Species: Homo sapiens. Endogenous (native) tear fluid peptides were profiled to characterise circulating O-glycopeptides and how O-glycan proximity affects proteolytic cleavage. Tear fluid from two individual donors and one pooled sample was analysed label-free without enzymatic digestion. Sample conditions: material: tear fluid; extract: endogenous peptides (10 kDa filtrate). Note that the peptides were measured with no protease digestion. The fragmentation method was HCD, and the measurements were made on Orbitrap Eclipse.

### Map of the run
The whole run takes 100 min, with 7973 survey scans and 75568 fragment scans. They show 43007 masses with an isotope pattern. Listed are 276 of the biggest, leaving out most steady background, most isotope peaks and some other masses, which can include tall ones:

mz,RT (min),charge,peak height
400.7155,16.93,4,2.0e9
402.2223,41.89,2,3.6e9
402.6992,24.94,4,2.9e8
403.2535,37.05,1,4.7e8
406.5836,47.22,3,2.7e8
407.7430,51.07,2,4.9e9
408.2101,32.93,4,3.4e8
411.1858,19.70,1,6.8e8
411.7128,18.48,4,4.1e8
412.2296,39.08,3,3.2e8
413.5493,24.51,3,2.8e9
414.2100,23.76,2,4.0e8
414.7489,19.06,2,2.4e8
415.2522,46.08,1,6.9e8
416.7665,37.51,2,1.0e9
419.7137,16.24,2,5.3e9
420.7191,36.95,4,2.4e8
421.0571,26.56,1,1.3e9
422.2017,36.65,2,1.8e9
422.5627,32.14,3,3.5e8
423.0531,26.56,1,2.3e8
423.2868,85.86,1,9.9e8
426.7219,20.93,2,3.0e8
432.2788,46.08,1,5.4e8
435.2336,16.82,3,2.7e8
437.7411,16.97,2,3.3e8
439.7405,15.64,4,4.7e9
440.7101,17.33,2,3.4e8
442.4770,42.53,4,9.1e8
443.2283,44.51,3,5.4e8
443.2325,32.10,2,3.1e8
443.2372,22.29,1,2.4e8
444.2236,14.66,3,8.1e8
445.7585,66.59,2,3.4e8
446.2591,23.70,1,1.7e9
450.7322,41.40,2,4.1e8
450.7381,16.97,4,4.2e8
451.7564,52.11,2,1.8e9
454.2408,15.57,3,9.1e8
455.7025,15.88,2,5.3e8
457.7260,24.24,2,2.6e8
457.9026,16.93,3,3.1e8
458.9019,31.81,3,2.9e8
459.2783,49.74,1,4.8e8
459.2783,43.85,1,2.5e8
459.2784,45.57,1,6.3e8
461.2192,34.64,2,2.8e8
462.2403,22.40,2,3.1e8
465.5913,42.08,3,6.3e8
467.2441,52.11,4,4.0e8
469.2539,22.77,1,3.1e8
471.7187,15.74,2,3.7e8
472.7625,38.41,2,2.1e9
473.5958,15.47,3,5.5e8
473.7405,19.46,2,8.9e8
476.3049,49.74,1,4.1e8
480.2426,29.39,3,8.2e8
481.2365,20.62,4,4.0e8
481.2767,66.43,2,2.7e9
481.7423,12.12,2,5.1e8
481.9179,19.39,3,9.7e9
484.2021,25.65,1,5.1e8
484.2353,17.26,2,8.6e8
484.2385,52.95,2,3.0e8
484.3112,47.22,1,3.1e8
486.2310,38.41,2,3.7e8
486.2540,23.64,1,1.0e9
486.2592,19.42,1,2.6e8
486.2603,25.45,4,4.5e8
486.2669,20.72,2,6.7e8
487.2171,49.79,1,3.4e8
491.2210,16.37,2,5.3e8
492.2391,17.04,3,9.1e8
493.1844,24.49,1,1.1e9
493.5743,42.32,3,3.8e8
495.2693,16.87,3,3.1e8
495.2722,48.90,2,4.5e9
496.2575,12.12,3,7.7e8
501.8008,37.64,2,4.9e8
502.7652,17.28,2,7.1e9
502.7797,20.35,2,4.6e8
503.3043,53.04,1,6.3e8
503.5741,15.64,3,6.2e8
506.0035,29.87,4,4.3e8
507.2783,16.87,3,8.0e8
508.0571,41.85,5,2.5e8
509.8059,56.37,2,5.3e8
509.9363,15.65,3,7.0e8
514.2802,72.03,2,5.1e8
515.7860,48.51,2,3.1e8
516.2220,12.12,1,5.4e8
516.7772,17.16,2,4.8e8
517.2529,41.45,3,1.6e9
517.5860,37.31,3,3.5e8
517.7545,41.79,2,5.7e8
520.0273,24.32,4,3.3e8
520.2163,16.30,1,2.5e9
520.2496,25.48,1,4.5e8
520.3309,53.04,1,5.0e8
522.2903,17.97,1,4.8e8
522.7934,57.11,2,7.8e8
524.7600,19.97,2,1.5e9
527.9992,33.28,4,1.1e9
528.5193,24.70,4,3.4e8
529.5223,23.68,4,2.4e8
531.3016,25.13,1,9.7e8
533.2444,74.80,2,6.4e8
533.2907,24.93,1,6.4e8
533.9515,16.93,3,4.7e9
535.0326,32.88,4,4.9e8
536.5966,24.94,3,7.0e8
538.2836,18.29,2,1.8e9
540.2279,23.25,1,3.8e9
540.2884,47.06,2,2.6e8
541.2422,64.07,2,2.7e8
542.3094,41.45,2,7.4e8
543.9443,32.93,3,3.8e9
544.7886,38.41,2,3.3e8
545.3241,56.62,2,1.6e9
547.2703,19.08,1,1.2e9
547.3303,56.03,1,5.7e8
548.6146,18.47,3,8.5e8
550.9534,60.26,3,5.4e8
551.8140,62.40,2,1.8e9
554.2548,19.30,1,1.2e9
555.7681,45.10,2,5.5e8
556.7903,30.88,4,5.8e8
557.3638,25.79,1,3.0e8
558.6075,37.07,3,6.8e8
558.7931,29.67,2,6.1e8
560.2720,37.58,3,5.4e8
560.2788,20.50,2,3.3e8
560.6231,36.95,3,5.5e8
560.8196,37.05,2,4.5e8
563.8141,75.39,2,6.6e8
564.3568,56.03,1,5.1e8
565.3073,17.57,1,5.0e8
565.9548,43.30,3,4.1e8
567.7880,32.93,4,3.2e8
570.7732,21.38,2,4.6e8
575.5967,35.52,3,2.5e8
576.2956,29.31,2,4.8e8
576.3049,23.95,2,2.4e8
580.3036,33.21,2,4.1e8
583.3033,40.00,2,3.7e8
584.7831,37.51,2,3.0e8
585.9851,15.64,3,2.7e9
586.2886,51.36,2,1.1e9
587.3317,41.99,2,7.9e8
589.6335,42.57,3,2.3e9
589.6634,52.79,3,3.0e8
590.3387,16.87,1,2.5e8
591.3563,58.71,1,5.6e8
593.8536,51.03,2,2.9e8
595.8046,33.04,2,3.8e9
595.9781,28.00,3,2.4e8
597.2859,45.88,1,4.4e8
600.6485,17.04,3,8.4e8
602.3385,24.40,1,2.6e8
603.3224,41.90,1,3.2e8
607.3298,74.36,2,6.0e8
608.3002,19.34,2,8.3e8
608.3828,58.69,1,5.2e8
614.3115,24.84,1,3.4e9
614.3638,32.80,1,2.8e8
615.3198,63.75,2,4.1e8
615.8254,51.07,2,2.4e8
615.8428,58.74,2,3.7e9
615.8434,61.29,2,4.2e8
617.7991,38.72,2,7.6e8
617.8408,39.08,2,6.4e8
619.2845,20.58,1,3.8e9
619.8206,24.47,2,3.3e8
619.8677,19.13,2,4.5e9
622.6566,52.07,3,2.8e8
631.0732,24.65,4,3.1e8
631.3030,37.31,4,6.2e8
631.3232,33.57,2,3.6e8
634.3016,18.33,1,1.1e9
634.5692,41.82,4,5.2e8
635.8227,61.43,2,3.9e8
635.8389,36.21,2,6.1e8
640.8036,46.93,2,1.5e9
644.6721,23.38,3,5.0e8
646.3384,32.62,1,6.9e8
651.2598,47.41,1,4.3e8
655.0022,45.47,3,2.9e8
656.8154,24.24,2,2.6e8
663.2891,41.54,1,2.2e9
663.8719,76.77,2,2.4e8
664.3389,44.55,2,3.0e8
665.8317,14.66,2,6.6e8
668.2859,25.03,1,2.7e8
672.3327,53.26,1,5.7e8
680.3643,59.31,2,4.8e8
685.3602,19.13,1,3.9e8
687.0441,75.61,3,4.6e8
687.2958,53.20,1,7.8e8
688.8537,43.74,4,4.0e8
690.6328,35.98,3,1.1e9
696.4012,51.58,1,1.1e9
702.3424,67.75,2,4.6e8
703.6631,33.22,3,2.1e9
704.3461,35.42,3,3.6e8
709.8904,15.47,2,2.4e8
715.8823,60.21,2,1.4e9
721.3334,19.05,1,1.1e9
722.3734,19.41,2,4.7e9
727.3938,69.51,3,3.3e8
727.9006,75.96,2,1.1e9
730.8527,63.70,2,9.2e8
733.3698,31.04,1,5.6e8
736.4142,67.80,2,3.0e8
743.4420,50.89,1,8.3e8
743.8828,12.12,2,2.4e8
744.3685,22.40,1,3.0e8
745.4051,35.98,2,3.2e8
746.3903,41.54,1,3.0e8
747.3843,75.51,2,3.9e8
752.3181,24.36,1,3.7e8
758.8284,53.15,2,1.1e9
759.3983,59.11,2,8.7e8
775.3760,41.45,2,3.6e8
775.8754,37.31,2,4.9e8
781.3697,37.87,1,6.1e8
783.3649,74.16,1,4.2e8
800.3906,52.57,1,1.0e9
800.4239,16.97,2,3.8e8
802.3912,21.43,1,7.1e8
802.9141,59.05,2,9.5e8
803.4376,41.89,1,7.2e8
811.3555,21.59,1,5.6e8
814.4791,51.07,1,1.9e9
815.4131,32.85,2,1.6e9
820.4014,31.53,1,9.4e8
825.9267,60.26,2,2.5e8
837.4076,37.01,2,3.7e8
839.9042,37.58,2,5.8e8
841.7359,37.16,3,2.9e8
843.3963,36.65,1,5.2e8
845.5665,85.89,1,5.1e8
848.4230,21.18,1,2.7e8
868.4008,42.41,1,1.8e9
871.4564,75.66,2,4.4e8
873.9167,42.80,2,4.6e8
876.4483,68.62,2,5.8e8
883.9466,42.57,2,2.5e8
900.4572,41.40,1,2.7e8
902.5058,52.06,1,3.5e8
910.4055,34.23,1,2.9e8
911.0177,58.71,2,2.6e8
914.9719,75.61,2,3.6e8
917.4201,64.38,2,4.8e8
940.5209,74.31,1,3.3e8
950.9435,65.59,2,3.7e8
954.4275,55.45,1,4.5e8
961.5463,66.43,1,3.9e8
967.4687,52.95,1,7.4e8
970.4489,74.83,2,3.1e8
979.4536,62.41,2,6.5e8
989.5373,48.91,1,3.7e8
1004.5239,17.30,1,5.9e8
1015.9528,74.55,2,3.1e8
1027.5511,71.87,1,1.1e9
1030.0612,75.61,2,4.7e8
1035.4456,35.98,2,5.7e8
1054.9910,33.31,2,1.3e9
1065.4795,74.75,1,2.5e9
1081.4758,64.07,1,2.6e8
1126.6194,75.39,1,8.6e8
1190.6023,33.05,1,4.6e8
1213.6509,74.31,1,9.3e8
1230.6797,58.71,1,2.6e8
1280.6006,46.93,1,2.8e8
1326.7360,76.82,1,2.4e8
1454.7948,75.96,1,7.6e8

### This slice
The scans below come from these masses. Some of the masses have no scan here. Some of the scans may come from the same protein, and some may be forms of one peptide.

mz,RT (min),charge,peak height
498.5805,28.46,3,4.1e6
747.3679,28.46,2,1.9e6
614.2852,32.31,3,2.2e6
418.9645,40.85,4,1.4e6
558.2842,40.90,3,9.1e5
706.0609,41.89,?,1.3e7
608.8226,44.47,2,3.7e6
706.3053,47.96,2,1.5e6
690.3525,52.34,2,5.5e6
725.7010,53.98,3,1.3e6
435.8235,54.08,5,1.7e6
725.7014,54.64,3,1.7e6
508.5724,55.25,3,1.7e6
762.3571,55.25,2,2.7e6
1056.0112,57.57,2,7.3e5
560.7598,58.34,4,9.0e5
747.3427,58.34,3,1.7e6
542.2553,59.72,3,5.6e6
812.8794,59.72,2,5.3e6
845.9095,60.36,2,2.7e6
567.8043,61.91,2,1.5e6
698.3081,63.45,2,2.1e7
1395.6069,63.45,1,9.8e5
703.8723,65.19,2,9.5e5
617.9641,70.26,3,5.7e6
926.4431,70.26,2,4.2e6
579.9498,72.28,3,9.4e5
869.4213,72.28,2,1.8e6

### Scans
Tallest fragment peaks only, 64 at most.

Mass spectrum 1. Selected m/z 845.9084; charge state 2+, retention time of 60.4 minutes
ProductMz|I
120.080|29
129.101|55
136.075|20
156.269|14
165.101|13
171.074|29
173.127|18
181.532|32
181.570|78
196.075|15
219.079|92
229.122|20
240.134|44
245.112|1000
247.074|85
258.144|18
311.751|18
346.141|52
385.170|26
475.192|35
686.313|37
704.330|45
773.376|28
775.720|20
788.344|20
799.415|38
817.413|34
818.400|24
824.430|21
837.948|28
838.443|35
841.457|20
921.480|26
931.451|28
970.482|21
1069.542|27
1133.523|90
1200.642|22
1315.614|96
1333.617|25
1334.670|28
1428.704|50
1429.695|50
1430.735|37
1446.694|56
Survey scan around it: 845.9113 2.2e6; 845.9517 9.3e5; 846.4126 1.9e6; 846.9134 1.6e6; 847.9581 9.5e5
Proposed sequence: DMVEKTINSDISIPE
ID confidence: 99%
Protein: Mammaglobin-B (SCGB2A1, O75556)
Peak identities: y2 245.112, b2 247.074, b3 346.141, b4 475.192, b6 704.330, b7 817.413, b8 931.451, b10 1133.523, b12 1333.617, b13 1446.694, y9-NH3 970.482, b6-H2O 686.313, b7-H2O 799.415, b12-H2O 1315.614, b13-H2O 1428.704, b13-NH3 1429.695, a2 219.079, int. EK-H2O 240.134, int. EK 258.144

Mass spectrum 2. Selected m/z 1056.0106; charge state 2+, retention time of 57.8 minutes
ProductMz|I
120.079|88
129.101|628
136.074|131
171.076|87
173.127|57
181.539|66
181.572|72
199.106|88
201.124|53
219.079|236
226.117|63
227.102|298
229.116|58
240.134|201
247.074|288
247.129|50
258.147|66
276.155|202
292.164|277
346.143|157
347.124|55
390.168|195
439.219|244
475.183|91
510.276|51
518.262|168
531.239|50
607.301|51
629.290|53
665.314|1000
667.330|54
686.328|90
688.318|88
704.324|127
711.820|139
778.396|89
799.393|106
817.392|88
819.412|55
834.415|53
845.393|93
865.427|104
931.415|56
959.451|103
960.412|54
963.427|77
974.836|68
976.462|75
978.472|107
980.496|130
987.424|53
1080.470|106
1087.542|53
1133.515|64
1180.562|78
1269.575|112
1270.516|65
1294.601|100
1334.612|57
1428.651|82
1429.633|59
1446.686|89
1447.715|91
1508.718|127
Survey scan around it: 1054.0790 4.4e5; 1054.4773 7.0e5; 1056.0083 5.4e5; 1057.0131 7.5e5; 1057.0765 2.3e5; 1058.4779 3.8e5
Against scan 1, this peptide measures about 420.20 Da heavier. Recurring here: that scan's b2, b3, b4, b6, b10 and b13. Shifted by that mass: scan 1's y2 to 665.314 (y5 here).
Proposed sequence: DMVEKTINSDISIPEYKE
ID confidence: 99%
Protein: Mammaglobin-B (SCGB2A1, O75556)
Peak identities: y2 276.155, y3 439.219, y5 665.314, y6 778.396, y7 865.427, y10 1180.562, y11 1294.601, y13 1508.718, b2 247.074, b3 346.143, b4 475.183, b6 704.324, b10 1133.515, b12++ 667.330, b13 1446.686, y2-H2O 258.147, b6-H2O 686.328, b7-H2O 799.393, a2 219.079, int. IS-CO 173.127, int. PE-CO 199.106, int. IS 201.124, int. PE 227.102, int. VE 229.116, int. YK 292.164, int. PEY 390.168, int. PEYK 518.262, Y immonium 136.074

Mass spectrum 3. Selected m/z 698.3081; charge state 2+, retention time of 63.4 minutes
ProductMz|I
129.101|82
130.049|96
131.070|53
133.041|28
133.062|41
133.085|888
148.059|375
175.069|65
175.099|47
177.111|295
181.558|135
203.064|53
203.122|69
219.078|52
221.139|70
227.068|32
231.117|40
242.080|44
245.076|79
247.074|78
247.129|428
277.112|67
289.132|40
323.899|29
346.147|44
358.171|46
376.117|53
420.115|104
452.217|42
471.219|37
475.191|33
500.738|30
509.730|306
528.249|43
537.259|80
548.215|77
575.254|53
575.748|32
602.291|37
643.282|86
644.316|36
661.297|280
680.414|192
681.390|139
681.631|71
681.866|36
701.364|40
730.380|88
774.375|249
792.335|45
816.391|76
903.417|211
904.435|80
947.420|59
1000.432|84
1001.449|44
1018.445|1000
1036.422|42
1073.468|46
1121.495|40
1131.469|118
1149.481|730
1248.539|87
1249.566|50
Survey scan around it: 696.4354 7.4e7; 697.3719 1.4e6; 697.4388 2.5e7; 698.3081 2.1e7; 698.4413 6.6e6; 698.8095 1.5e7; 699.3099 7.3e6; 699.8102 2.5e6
Proposed sequence: DSGC[Carbamidomethyl]KLLEDMVE
ID confidence: 99%
Protein: Mammaglobin-B (SCGB2A1, O75556)
Peak identities: y1 148.059, y2 247.129, b2 203.064, b4 420.115, b5 548.215, b6 661.297, b7 774.375, b8 903.417, b8++ 452.217, b9 1018.445, b9++ 509.730, b10 1149.481, b10++ 575.254, b11 1248.539, y1-H2O 130.049, y4-H2O 475.191, b3-H2O 242.080, b6-H2O 643.282, b9-H2O 1000.432, b10-H2O 1131.469, a2 175.069, a10 1121.495, int. MV-CO 203.122, int. DM-CO 219.078, int. MV 231.117, int. ED 245.076, int. DM 247.074, int. C[Carbamidomethyl]K 289.132, int. EDM 376.117, C(cam) immonium 133.041

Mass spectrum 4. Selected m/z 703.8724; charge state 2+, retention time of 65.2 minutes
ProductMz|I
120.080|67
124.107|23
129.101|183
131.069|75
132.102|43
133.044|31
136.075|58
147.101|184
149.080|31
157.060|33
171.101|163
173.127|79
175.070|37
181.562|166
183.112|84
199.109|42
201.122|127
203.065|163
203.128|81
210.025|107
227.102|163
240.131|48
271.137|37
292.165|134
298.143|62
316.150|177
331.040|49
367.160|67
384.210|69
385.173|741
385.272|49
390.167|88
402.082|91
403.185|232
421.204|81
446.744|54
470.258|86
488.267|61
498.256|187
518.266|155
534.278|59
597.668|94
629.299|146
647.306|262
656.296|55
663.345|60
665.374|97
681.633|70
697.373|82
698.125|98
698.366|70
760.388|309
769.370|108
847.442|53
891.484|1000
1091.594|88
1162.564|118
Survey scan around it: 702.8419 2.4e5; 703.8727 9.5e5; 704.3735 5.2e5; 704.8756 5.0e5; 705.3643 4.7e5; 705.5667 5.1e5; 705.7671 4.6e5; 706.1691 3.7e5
Proposed sequence: SDISIPEYKELL
ID confidence: 99%
Protein: Mammaglobin-B (SCGB2A1, O75556)
Peak identities: y1 132.102, y5 665.374, y7 891.484, y9 1091.594, b2 203.065, b3 316.150, b4 403.185, b10 1162.564, b3-H2O 298.143, b4-H2O 385.173, b5-H2O 498.256, a2 175.070, int. IS-CO 173.127, int. IS-H2O 183.112, int. PE-CO 199.109, int. IS 201.122, int. PE 227.102, int. YK 292.165, int. PEY 390.167, int. PEYKE 647.306, int. PEYKEL 760.388, Y immonium 136.075

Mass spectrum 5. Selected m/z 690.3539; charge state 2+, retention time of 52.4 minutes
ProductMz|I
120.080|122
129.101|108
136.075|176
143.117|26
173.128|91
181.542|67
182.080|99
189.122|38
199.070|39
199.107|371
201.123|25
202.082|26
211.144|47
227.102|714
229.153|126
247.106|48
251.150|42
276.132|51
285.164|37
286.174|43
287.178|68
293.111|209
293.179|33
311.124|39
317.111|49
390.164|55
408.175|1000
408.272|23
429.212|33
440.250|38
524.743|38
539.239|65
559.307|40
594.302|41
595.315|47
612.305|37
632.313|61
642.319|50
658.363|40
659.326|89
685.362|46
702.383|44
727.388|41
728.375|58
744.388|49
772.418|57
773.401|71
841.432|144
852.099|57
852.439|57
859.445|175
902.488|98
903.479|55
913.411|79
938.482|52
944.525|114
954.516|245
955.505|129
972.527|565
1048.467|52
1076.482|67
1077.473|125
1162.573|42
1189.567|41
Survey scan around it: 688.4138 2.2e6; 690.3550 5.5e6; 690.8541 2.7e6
Proposed sequence: KTINSDISIPEY
ID confidence: 99%
Protein: Mammaglobin-B (SCGB2A1, O75556)
Peak identities: y1 182.080, y2 311.124, y3 408.175, b6 659.326, b7 772.418, b8 859.445, b9 972.527, y2-H2O 293.111, y3-H2O 390.164, b4-NH3 440.250, b6-NH3 642.319, b8-H2O 841.432, b9-H2O 954.516, b9-NH3 955.505, int. IS-CO 173.128, int. PE-CO 199.107, int. IS 201.123, int. NS 202.082, int. IP 211.144, int. PE 227.102, Y immonium 136.075

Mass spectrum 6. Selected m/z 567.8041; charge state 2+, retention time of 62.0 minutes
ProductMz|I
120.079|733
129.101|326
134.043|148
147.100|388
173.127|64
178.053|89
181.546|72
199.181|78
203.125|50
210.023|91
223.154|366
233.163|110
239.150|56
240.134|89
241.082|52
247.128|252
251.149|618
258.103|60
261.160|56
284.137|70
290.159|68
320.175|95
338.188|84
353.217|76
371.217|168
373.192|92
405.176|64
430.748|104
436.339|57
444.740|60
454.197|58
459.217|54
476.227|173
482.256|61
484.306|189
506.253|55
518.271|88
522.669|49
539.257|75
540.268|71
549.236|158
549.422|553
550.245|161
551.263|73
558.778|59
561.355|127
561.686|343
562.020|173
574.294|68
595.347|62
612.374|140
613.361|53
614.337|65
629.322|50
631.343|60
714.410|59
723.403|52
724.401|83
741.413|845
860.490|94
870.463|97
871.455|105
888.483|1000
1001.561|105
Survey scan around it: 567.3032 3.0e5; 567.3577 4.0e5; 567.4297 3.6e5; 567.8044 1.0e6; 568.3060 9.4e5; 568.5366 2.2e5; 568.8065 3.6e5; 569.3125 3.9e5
Proposed sequence: KELLQEFID
ID confidence: 90%
Protein: Mammaglobin-B (SCGB2A1, O75556) (or a close relative)
Peak identities: y1 134.043, y2 247.128, b4 484.306, b5 612.374, b6 741.413, b6++ 371.217, b7 888.483, b7++ 444.740, b8 1001.561, b2-H2O 240.134, b3-H2O 353.217, b5-NH3 595.347, b6-H2O 723.403, b6-NH3 724.401, b7-H2O 870.463, b7-NH3 871.455, a7 860.490, int. FI-CO 233.163, int. FI 261.160, int. QEF 405.176, F immonium 120.079

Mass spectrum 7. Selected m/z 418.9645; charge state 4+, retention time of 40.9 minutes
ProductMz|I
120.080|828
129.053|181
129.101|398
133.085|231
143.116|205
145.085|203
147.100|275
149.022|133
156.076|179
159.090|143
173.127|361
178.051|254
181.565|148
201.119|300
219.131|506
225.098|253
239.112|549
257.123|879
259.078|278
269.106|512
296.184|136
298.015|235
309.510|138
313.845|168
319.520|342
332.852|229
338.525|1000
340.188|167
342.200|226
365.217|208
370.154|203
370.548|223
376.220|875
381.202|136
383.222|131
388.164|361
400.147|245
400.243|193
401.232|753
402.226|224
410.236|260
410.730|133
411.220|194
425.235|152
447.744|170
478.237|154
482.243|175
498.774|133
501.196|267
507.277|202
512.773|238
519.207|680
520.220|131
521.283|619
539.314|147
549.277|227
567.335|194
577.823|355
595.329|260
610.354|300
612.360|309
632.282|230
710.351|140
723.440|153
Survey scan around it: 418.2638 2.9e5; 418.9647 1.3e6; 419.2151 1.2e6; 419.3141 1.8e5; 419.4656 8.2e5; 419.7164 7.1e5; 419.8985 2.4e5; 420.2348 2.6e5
Proposed sequence: SHRTLKNFGLMMHT
ID confidence: 99%
Protein: Mammaglobin-B (SCGB2A1, O75556)
Peak identities: y2 257.123, y3 388.164, y4 519.207, y5 632.282, b2 225.098, b3 381.202, b4 482.243, b5 595.329, b6 723.440, b9++ 521.283, b10++ 577.823, y2-H2O 239.112, y3-H2O 370.154, y4-H2O 501.196, b7-H2O++ 410.236, b7-NH3++ 410.730, b9-NH3++ 512.773, a5 567.335, int. MMH 400.147, F immonium 120.080

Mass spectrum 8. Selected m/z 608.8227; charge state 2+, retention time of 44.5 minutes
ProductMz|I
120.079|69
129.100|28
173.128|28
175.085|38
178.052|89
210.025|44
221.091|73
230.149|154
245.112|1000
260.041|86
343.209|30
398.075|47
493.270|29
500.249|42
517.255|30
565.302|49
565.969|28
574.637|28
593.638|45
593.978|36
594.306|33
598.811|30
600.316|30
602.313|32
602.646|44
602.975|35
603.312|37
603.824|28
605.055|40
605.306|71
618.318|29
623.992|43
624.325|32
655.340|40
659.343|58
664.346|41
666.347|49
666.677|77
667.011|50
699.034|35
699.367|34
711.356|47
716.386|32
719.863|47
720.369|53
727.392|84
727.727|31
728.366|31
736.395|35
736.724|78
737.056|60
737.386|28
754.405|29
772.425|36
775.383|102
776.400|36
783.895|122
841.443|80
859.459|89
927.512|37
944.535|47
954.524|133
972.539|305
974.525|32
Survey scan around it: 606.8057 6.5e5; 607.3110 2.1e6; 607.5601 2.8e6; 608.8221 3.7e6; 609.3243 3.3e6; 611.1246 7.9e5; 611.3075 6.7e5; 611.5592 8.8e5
Compared with scan 5, the neutral mass is about 163.06 Da lighter. Recurring here: that scan's b7, b8 and b9. Moved by the same mass: that scan's y3 to 245.112 (y2 here).
Proposed sequence: KTINSDISIPE
ID confidence: 99%
Protein: Mammaglobin-B (SCGB2A1, O75556)
Peak identities: y2 245.112, b2 230.149, b6 659.343, b7 772.425, b8 859.459, b9 972.539, y6-H2O 655.340, b7-H2O 754.405, b8-H2O 841.443, b9-H2O 954.524, precursor-NH3++ 600.316

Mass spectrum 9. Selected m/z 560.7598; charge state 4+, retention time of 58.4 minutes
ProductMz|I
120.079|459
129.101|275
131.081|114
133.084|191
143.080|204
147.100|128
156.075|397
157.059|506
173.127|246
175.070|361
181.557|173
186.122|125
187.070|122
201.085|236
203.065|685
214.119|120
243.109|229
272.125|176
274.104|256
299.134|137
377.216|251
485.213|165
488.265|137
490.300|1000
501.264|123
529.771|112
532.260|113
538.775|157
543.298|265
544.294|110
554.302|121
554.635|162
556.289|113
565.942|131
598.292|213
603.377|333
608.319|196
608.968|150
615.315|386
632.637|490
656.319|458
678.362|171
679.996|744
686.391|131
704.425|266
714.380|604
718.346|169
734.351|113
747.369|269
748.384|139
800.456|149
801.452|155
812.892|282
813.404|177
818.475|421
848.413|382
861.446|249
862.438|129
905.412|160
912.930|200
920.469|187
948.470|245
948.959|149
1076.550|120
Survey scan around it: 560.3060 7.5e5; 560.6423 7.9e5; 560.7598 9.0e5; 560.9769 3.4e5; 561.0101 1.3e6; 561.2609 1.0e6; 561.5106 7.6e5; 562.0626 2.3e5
Proposed sequence: SDAAAEAMGKFKQC[Carbamidomethyl]FLNQSH
ID confidence: 99%
Protein: Mammaglobin-B (SCGB2A1, O75556)
Peak identities: y1 156.075, y2 243.109, y4 485.213, y5 598.292, y12++ 747.369, y13++ 812.892, y14++ 848.413, y14+++ 565.942, y15++ 912.930, y15+++ 608.968, y16+++ 632.637, y17+++ 656.319, y18+++ 679.996, y19+++ 718.346, b2 203.065, b3 274.104, a2 175.070, int. AAA 214.119, int. AAE 272.125, F immonium 120.079
Probable second peptide in the scan: KGTDVNVFNTILTTR/3 at m/z 560.31, with b2 186.122, y3 377.216, y4 490.300, b6 615.315, b7 714.380, y7 818.475, b8 861.446

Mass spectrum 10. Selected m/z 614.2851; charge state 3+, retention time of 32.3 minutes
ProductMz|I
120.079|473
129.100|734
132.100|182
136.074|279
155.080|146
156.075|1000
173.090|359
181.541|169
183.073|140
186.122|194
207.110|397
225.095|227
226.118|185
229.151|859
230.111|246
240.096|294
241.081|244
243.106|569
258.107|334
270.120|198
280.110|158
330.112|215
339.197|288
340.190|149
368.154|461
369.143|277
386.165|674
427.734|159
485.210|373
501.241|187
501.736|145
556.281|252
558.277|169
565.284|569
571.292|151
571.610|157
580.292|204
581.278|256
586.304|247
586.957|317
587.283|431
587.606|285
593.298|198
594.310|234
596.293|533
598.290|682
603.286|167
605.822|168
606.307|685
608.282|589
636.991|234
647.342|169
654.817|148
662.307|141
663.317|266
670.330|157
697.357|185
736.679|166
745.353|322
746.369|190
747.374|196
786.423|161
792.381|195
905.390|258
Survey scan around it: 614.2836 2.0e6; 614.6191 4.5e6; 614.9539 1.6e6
Compared with scan 9, the neutral mass is about 399.18 Da lighter. Shared peaks include scan 9's y1, y2, y4, y5 and y12++.
Proposed sequence: EAM[Oxidation]GKFKQC[Carbamidomethyl]FLNQSH
ID confidence: 99%
Protein: Mammaglobin-B (SCGB2A1, O75556)
Peak identities: y1 156.075, y2 243.106, y4 485.210, y5 598.290, y6 745.353, y7 905.390, y9++ 581.278, y10++ 654.817, y12++ 747.374, y2-H2O 225.095, y5-H2O 580.292, b2-H2O 183.073, b3-H2O 330.112, b6-H2O 662.307, a2 173.090, precursor-H2O+++ 608.282, F immonium 120.079

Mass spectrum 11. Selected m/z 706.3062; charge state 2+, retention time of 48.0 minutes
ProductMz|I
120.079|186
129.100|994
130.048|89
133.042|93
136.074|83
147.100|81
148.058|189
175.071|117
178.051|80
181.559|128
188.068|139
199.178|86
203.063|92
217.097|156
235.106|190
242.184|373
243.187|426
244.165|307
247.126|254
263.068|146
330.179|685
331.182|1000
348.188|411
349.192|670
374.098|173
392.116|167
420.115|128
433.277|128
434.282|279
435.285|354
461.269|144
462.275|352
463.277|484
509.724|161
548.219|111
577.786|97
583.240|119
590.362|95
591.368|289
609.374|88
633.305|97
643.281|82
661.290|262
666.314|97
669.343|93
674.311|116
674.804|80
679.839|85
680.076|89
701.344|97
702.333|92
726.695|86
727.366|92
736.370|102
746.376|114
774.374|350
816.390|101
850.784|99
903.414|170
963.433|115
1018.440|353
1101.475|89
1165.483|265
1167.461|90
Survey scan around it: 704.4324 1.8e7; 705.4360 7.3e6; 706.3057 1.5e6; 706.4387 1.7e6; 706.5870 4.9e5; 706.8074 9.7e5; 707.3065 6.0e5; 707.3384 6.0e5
Compared with scan 3, the neutral mass is about 16.00 Da heavier. Shared peaks include scan 3's b4, b6, b7, b8, b9, b9++, y1 and y2. Moved by the same mass, divided by the ion's charge: that scan's b10 to 1165.483, b10++ to 583.240.
Proposed sequence: DSGC[Carbamidomethyl]KLLEDM[Oxidation]VE
ID confidence: 99%
Protein: Mammaglobin-B (SCGB2A1, O75556)
Peak identities: y1 148.058, y2 247.126, b2 203.063, b4 420.115, b6 661.290, b7 774.374, b8 903.414, b9 1018.440, b9++ 509.724, b10 1165.483, b10++ 583.240, y1-H2O 130.048, b6-H2O 643.281, b10-CH4SO 1101.475, a2 175.071, a7 746.376, C(cam) immonium 133.042

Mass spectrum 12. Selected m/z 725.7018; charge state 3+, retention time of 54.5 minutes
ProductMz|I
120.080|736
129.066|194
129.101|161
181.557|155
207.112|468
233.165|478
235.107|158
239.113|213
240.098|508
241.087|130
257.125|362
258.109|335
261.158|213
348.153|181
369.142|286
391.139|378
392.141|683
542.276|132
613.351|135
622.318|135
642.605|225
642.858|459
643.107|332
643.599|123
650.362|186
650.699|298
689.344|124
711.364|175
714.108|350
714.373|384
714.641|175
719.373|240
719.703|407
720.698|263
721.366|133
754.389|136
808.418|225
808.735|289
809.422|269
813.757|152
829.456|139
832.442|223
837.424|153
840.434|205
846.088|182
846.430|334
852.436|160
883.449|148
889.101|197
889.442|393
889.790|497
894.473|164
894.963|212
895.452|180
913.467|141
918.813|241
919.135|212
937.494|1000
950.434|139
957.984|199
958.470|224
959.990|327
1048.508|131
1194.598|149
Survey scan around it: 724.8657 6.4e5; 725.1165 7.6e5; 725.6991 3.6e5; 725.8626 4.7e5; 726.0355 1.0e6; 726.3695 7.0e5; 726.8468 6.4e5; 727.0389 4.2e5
Proposed sequence: FLNQSHRTLKNFGLMMHT
ID confidence: 90%
Protein: Mammaglobin-B (SCGB2A1, O75556)
Peak identities: y2 257.125, y2++ 129.066, y8 950.434, y16++ 957.984, b2 261.158, b7 883.449, b10++ 613.351, b15++ 894.473, b16++ 959.990, y2-H2O 239.113, a2 233.165, precursor-H2O+++ 719.703, F immonium 120.080

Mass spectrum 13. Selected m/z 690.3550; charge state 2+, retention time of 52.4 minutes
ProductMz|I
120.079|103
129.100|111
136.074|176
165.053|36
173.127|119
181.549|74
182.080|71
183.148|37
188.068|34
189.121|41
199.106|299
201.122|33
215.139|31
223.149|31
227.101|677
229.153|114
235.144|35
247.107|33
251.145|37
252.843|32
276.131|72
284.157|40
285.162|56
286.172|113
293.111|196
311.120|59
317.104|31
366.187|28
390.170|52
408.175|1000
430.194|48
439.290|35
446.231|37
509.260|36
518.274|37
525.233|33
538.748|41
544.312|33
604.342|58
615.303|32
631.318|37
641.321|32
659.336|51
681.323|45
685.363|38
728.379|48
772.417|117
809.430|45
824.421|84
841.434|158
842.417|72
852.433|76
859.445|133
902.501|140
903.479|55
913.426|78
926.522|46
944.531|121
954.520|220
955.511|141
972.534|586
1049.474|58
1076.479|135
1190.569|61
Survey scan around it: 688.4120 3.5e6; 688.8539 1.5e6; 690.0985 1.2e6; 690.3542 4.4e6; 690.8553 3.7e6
The same precursor as scan 5 and at about the same time. Shared peaks include that scan's b6, b7, b8, b9, y1, y2 and y3.
Proposed sequence: KTINSDISIPEY
ID confidence: 99%
Protein: Mammaglobin-B (SCGB2A1, O75556)
Peak identities: y1 182.080, y2 311.120, y3 408.175, b5 544.312, b6 659.336, b7 772.417, b8 859.445, b9 972.534, y2-H2O 293.111, y3-H2O 390.170, b6-H2O 641.321, b8-H2O 841.434, b8-NH3 842.417, b9-H2O 954.520, b9-NH3 955.511, a9 944.531, int. IS-CO 173.127, int. PE-CO 199.106, int. IS 201.122, int. TI 215.139, int. PE 227.101, int. INSD 430.194, Y immonium 136.074

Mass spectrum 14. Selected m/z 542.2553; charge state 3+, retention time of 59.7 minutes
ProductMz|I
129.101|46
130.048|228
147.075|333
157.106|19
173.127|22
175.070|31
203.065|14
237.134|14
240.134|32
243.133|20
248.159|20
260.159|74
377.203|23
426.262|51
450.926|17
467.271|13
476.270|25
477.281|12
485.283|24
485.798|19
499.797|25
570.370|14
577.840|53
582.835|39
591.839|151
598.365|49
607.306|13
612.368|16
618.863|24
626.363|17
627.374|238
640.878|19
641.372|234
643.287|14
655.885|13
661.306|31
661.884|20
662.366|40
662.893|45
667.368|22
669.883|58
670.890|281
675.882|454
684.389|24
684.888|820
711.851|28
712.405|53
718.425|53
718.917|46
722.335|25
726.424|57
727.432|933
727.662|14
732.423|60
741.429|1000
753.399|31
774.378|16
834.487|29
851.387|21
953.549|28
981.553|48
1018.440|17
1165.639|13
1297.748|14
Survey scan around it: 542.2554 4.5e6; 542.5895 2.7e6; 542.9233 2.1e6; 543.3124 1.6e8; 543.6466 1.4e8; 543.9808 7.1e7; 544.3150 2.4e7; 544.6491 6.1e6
Compared with scan 3, this peptide measures about 229.14 Da heavier. The peaks in common include that scan's b2, b6, b7 and b9. Moved by the same mass: scan 3's y1 to 377.203 (y3 here), y2 to 476.270 (y4 here).
Proposed sequence: DSGC[Carbamidomethyl]KLLEDMVEKT
ID confidence: 90%
Protein: Mammaglobin-B (SCGB2A1, O75556)
Peak identities: y2 248.159, y3 377.203, y4 476.270, y5 607.306, y6 722.335, y7 851.387, y12++ 711.851, b2 203.065, b6 661.306, b7 774.378, b9 1018.440, b6-H2O 643.287, a2 175.070

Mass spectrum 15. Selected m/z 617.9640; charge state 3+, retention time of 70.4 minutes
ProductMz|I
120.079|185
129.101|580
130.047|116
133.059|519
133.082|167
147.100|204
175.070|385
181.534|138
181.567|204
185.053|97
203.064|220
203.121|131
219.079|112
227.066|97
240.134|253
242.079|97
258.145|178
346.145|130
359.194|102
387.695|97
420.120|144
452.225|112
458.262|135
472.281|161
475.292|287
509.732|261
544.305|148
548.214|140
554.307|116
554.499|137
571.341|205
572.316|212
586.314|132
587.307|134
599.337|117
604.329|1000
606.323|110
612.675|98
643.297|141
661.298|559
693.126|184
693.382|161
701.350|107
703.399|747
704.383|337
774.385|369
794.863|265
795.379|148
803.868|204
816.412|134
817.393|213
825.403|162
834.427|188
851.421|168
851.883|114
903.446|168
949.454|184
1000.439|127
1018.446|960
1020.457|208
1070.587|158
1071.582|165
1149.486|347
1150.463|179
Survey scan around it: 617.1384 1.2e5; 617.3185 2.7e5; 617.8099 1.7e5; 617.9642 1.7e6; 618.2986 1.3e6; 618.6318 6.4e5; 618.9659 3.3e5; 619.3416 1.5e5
Relative to scan 14, the neutral mass is about 227.13 Da heavier. Shared peaks include scan 14's b2, b6, b7 and b9. Shifted by that mass: scan 14's y2 to 475.292 (y4 here), y3 to 604.329 (y5 here), y4 to 703.399 (y6 here), y5 to 834.427 (y7 here), y6 to 949.454 (y8 here).
Proposed sequence: DSGC[Carbamidomethyl]KLLEDMVEKTIN
ID confidence: 99%
Protein: Mammaglobin-B (SCGB2A1, O75556)
Peak identities: y1 133.059, y4 475.292, y5 604.329, y6 703.399, y7 834.427, y8 949.454, y14++ 825.403, b2 203.064, b4 420.120, b5 548.214, b6 661.298, b7 774.385, b7++ 387.695, b8++ 452.225, b9 1018.446, b9++ 509.732, b10 1149.486, b14++ 803.868, y4-NH3 458.262, y5-H2O 586.314, y5-NH3 587.307, y7-H2O 816.412, b2-H2O 185.053, b3-H2O 242.079, b6-H2O 643.297, b9-H2O 1000.439, b14-H2O++ 794.863, b15-H2O++ 851.421, a2 175.070, int. EK-H2O 240.134, int. EK 258.145, int. DMV 346.145, int. EKT 359.194

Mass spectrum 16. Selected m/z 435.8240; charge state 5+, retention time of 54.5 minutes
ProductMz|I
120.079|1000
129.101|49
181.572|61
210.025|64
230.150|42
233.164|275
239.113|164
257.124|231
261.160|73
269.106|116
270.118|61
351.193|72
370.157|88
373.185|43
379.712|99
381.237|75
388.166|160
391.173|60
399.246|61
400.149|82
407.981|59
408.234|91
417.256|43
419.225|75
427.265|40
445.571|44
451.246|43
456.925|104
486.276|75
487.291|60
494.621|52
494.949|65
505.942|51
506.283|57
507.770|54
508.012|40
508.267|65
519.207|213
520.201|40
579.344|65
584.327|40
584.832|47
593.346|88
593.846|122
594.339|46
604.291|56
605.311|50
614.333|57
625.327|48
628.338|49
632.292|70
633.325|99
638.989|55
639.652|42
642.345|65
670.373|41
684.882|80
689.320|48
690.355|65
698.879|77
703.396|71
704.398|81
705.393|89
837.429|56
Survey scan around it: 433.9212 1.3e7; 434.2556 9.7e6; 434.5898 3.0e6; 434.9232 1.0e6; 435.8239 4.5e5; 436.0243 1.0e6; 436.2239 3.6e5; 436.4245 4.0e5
Against scan 7, the neutral mass is about 502.25 Da heavier. Recurring here: that scan's y2, y3, y4 and y5.
Proposed sequence: FLNQSHRTLKNFGLMMHT
ID confidence: 90%
Protein: Mammaglobin-B (SCGB2A1, O75556)
Peak identities: y2 257.124, y3 388.166, y4 519.207, y5 632.292, y6 689.320, y16+++ 638.989, b2 261.160, b11++ 670.373, y2-H2O 239.113, y3-H2O 370.157, a2 233.164, int. MH 269.106, int. MMH 400.149, F immonium 120.079

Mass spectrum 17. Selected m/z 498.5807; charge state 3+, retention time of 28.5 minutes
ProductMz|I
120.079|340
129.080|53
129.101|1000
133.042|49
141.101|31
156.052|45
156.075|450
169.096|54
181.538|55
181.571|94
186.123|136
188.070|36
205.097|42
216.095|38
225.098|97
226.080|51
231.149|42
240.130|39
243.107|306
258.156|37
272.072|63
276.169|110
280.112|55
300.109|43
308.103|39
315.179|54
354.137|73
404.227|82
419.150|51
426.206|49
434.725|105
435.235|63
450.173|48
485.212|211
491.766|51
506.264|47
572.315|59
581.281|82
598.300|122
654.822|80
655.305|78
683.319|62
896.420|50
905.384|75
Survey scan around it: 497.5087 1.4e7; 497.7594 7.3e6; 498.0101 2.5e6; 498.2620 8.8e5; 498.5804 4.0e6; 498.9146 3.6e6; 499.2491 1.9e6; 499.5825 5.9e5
Against scan 9, the neutral mass is about 746.29 Da lighter. The peaks in common include that scan's y1, y2, y4 and y5.
Proposed sequence: GKFKQC[Carbamidomethyl]FLNQSH
ID confidence: 99%
Protein: Mammaglobin-B (SCGB2A1, O75556)
Peak identities: y1 156.075, y2 243.107, y4 485.212, y5 598.300, y7 905.384, y9++ 581.281, y10++ 654.822, b2 186.123, b4++ 231.149, y2-H2O 225.098, y3-NH3 354.137, b2-NH3 169.096, b3-H2O 315.179, b5-NH3 572.315, int. KF 276.169, F immonium 120.079, C(cam) immonium 133.042

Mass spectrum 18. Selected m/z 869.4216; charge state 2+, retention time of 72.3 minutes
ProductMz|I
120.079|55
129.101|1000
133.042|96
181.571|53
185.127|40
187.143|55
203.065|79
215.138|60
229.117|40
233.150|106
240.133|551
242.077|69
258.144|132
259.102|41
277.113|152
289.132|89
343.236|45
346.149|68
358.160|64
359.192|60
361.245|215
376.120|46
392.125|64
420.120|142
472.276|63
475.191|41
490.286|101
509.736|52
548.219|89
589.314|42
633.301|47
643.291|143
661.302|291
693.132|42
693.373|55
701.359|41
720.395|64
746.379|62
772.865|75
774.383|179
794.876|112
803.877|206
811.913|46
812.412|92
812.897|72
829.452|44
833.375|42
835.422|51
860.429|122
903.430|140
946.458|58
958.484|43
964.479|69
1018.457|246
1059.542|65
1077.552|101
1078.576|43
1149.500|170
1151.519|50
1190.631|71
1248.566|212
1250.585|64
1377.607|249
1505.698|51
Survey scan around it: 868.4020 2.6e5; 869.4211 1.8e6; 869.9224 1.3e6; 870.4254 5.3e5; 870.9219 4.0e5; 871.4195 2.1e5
Relative to scan 14, the neutral mass is about 113.08 Da heavier. Recurring here: that scan's b2, b6, b7 and b9. Moved by the same mass: scan 14's y2 to 361.245 (y3 here), y3 to 490.286 (y4 here), y5 to 720.395 (y6 here), y6 to 835.422 (y7 here), y7 to 964.479 (y8 here).
Proposed sequence: DSGC[Carbamidomethyl]KLLEDMVEKTI
ID confidence: 99%
Protein: Mammaglobin-B (SCGB2A1, O75556)
Peak identities: y2 233.150, y3 361.245, y4 490.286, y6 720.395, y7 835.422, y8 964.479, y9 1077.552, y10 1190.631, y14++ 811.913, b2 203.065, b4 420.120, b5 548.219, b6 661.302, b7 774.383, b8 903.430, b9 1018.457, b9++ 509.736, b10 1149.500, b11 1248.566, b12 1377.607, b13 1505.698, b14++ 803.877, y2-H2O 215.138, y3-H2O 343.236, y4-H2O 472.276, y8-H2O 946.458, y9-H2O 1059.542, b3-H2O 242.077, b6-H2O 643.291, b14-H2O++ 794.876, a4 392.125, a6 633.301, precursor-H2O++ 860.429, int. VE 229.117, int. EK-H2O 240.133, int. EK 258.144, int. C[Carbamidomethyl]K 289.132, int. LED 358.160, int. EKT 359.192, int. EDM 376.120, C(cam) immonium 133.042

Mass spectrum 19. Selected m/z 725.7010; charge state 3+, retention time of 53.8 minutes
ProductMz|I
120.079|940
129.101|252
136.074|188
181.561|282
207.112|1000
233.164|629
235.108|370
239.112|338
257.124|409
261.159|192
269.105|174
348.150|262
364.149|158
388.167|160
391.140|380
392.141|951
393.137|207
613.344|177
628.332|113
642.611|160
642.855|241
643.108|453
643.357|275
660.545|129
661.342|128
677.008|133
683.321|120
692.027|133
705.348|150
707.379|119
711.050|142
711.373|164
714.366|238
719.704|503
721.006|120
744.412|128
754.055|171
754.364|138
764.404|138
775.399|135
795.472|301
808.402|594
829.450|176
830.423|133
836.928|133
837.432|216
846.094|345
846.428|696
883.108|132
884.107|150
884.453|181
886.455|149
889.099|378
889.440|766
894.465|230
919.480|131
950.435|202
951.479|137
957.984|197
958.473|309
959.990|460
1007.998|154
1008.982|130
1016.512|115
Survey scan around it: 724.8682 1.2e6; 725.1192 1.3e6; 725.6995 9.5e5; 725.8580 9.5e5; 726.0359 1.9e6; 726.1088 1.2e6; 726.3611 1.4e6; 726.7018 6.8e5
Same precursor as scan 12. Shared peaks include scan 12's b2, b10++, b15++, b16++, y2, y8 and y16++.
Proposed sequence: FLNQSHRTLKNFGLMMHT
ID confidence: 90%
Protein: Mammaglobin-B (SCGB2A1, O75556)
Peak identities: y2 257.124, y3 388.167, y8 950.435, y14++ 836.928, y16++ 957.984, b2 261.159, b10++ 613.344, b15++ 894.465, b16++ 959.990, y2-H2O 239.112, b16-NH3++ 951.479, a2 233.164, precursor-H2O+++ 719.704, F immonium 120.079, y14++ iso1 837.432

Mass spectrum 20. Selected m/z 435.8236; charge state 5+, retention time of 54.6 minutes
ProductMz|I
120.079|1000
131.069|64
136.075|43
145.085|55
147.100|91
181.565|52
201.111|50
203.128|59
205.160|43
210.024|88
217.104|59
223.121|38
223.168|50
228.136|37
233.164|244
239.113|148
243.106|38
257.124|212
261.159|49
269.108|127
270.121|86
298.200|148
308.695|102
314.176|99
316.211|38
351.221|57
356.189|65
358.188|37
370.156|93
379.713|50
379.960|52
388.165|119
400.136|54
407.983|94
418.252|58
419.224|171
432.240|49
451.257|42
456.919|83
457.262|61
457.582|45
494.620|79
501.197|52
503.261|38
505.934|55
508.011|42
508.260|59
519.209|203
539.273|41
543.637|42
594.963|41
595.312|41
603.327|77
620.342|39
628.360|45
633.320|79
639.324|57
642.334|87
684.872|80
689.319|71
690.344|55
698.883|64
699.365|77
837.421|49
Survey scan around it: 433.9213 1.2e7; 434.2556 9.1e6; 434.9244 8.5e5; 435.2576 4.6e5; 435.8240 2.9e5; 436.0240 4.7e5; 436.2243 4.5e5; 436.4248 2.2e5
Same neutral mass as scan 19, at another charge. The peaks in common include scan 19's b2, y2 and y3.
Proposed sequence: FLNQSHRTLKNFGLMMHT
ID confidence: 90%
Protein: Mammaglobin-B (SCGB2A1, O75556)
Peak identities: y2 257.124, y3 388.165, y4 519.209, y6 689.319, b2 261.159, b4 503.261, y2-H2O 239.113, y3-H2O 370.156, y4-H2O 501.197, a2 233.164, F immonium 120.079

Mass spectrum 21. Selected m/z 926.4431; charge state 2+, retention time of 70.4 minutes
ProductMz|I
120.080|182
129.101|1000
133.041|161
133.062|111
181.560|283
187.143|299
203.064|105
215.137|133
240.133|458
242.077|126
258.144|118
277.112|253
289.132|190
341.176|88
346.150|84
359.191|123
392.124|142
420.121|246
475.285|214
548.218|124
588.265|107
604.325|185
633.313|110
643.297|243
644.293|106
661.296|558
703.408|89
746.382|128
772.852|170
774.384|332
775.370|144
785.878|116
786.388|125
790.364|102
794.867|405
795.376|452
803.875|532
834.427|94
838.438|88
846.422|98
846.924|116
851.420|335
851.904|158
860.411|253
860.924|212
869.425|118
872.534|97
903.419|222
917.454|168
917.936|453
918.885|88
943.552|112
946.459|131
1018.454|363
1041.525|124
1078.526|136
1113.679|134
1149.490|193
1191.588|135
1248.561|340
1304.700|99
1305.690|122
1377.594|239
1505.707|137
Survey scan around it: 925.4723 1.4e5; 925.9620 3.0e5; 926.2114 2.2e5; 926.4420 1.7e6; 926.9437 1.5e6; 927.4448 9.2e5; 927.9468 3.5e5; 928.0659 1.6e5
Same neutral mass as scan 15, at another charge and at about the same time. Shared peaks include scan 15's b9, b10, b14++, y1, y4, y5, y6 and y7.
Proposed sequence: DSGC[Carbamidomethyl]KLLEDMVEKTIN
ID confidence: 99%
Protein: Mammaglobin-B (SCGB2A1, O75556)
Peak identities: y1 133.062, y4 475.285, y5 604.325, y6 703.408, y7 834.427, y9 1078.526, y10 1191.588, y11 1304.700, b2 203.064, b4 420.121, b5 548.218, b6 661.296, b7 774.384, b8 903.419, b9 1018.454, b10 1149.490, b11 1248.561, b12 1377.594, b13 1505.707, b14++ 803.875, b15++ 860.411, b3-H2O 242.077, b6-H2O 643.297, b14-H2O++ 794.867, b14-NH3++ 795.376, b15-H2O++ 851.420, b15-NH3++ 851.904, a4 392.124, a7 746.382, precursor-H2O++ 917.454, precursor-NH3++ 917.936, int. TI-CO 187.143, int. TI 215.137, int. EK-H2O 240.133, int. EK 258.144, int. C[Carbamidomethyl]K 289.132, int. EKT 359.191, C(cam) immonium 133.041

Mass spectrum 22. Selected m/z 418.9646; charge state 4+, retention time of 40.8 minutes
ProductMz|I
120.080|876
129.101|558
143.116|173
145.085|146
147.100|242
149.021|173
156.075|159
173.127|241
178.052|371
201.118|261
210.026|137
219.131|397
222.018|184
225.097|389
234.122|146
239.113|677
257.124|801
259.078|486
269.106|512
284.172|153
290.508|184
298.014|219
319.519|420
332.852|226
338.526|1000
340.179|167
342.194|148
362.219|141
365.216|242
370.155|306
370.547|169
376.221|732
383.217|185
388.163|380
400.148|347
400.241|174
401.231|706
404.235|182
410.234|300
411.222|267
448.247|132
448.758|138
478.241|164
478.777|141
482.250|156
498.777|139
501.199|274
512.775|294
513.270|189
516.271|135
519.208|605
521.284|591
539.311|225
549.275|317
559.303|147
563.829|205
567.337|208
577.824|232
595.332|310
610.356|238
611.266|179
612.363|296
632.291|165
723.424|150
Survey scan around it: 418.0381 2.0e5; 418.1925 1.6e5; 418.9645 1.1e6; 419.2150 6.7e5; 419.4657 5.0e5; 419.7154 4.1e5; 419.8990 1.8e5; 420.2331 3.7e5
The same precursor as scan 7 and at about the same time. Recurring here: scan 7's b5, b6, b9++, b10++, y2, y3, y4 and y5.
Proposed sequence: SHRTLKNFGLMMHT
ID confidence: 99%
Protein: Mammaglobin-B (SCGB2A1, O75556)
Peak identities: y2 257.124, y3 388.163, y4 519.208, y5 632.291, b2 225.097, b4 482.250, b5 595.332, b6 723.424, b6++ 362.219, b9++ 521.284, b10++ 577.824, y2-H2O 239.113, y3-H2O 370.155, y4-H2O 501.199, b7-H2O++ 410.234, b9-NH3++ 512.775, a5 567.337, int. MMH 400.148, F immonium 120.080

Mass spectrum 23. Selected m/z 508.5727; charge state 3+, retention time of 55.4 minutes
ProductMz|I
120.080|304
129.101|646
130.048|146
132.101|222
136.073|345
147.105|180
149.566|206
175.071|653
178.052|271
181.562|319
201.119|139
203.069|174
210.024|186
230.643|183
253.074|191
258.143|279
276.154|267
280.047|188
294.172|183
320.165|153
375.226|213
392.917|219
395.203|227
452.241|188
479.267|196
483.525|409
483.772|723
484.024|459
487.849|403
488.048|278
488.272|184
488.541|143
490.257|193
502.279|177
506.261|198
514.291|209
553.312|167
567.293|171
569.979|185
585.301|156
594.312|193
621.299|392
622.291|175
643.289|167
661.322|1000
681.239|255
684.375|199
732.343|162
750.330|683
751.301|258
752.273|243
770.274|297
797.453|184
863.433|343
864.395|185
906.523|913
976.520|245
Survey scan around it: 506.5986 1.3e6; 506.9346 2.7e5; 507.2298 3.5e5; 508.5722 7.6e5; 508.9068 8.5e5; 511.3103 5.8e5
Against scan 14, this peptide measures about 101.05 Da lighter. The peaks in common include that scan's b2. Moved by the same mass: scan 14's y3 to 276.154 (y2 here), y4 to 375.226 (y3 here), y5 to 506.261 (y4 here), y6 to 621.299 (y5 here), y7 to 750.330 (y6 here).
Proposed sequence: DSGC[Carbamidomethyl]KLLEDMVEK
ID confidence: 99%
Protein: Mammaglobin-B (SCGB2A1, O75556)
Peak identities: y2 276.154, y3 375.226, y4 506.261, y5 621.299, y6 750.330, y7 863.433, y8 976.520, y11++ 661.322, b2 203.069, y2-H2O 258.143, y6-H2O 732.343, b6-H2O 643.289, a2 175.071

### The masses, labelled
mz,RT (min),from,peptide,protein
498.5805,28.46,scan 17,GKFKQC[Carbamidomethyl]FLNQSH,SCGB2A1
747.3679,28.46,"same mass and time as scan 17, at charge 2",GKFKQC[Carbamidomethyl]FLNQSH,SCGB2A1
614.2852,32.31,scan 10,EAM[Oxidation]GKFKQC[Carbamidomethyl]FLNQSH,SCGB2A1
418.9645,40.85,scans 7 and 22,SHRTLKNFGLMMHT,SCGB2A1
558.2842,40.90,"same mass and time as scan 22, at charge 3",SHRTLKNFGLMMHT,SCGB2A1
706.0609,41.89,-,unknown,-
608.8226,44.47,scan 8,KTINSDISIPE,SCGB2A1
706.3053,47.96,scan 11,DSGC[Carbamidomethyl]KLLEDM[Oxidation]VE,SCGB2A1
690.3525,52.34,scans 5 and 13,KTINSDISIPEY,SCGB2A1
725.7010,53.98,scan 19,FLNQSHRTLKNFGLMMHT,SCGB2A1
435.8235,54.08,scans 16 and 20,FLNQSHRTLKNFGLMMHT,SCGB2A1
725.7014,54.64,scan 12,FLNQSHRTLKNFGLMMHT,SCGB2A1
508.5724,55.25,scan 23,DSGC[Carbamidomethyl]KLLEDMVEK,SCGB2A1
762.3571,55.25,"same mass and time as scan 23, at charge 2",DSGC[Carbamidomethyl]KLLEDMVEK,SCGB2A1
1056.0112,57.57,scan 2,DMVEKTINSDISIPEYKE,SCGB2A1
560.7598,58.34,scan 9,SDAAAEAMGKFKQC[Carbamidomethyl]FLNQSH,SCGB2A1
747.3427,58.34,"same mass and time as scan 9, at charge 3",SDAAAEAMGKFKQC[Carbamidomethyl]FLNQSH,SCGB2A1
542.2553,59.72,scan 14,DSGC[Carbamidomethyl]KLLEDMVEKT,SCGB2A1
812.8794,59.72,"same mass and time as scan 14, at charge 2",DSGC[Carbamidomethyl]KLLEDMVEKT,SCGB2A1
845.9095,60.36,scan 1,DMVEKTINSDISIPE,SCGB2A1
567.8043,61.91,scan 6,KELLQEFID,SCGB2A1 (or a close relative)
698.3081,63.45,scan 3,DSGC[Carbamidomethyl]KLLEDMVE,SCGB2A1
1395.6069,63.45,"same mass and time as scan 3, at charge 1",DSGC[Carbamidomethyl]KLLEDMVE,SCGB2A1
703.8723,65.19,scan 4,SDISIPEYKELL,SCGB2A1
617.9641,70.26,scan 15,DSGC[Carbamidomethyl]KLLEDMVEKTIN,SCGB2A1
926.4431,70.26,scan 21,DSGC[Carbamidomethyl]KLLEDMVEKTIN,SCGB2A1
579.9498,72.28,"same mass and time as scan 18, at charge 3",DSGC[Carbamidomethyl]KLLEDMVEKTI,SCGB2A1
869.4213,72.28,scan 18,DSGC[Carbamidomethyl]KLLEDMVEKTI,SCGB2A1

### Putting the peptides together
- Scans 1, 2, 3, 4, 5, 6, 7, 8, 9, 10, 11, 12, 13, 14, 15, 16, 17, 18, 19, 20, 21, 22 and 23: 16 peptides of Mammaglobin-B (SCGB2A1, O75556). These scans cover residues 19-83 of its 95 residues. 1 of the peptides could also come from a close relative.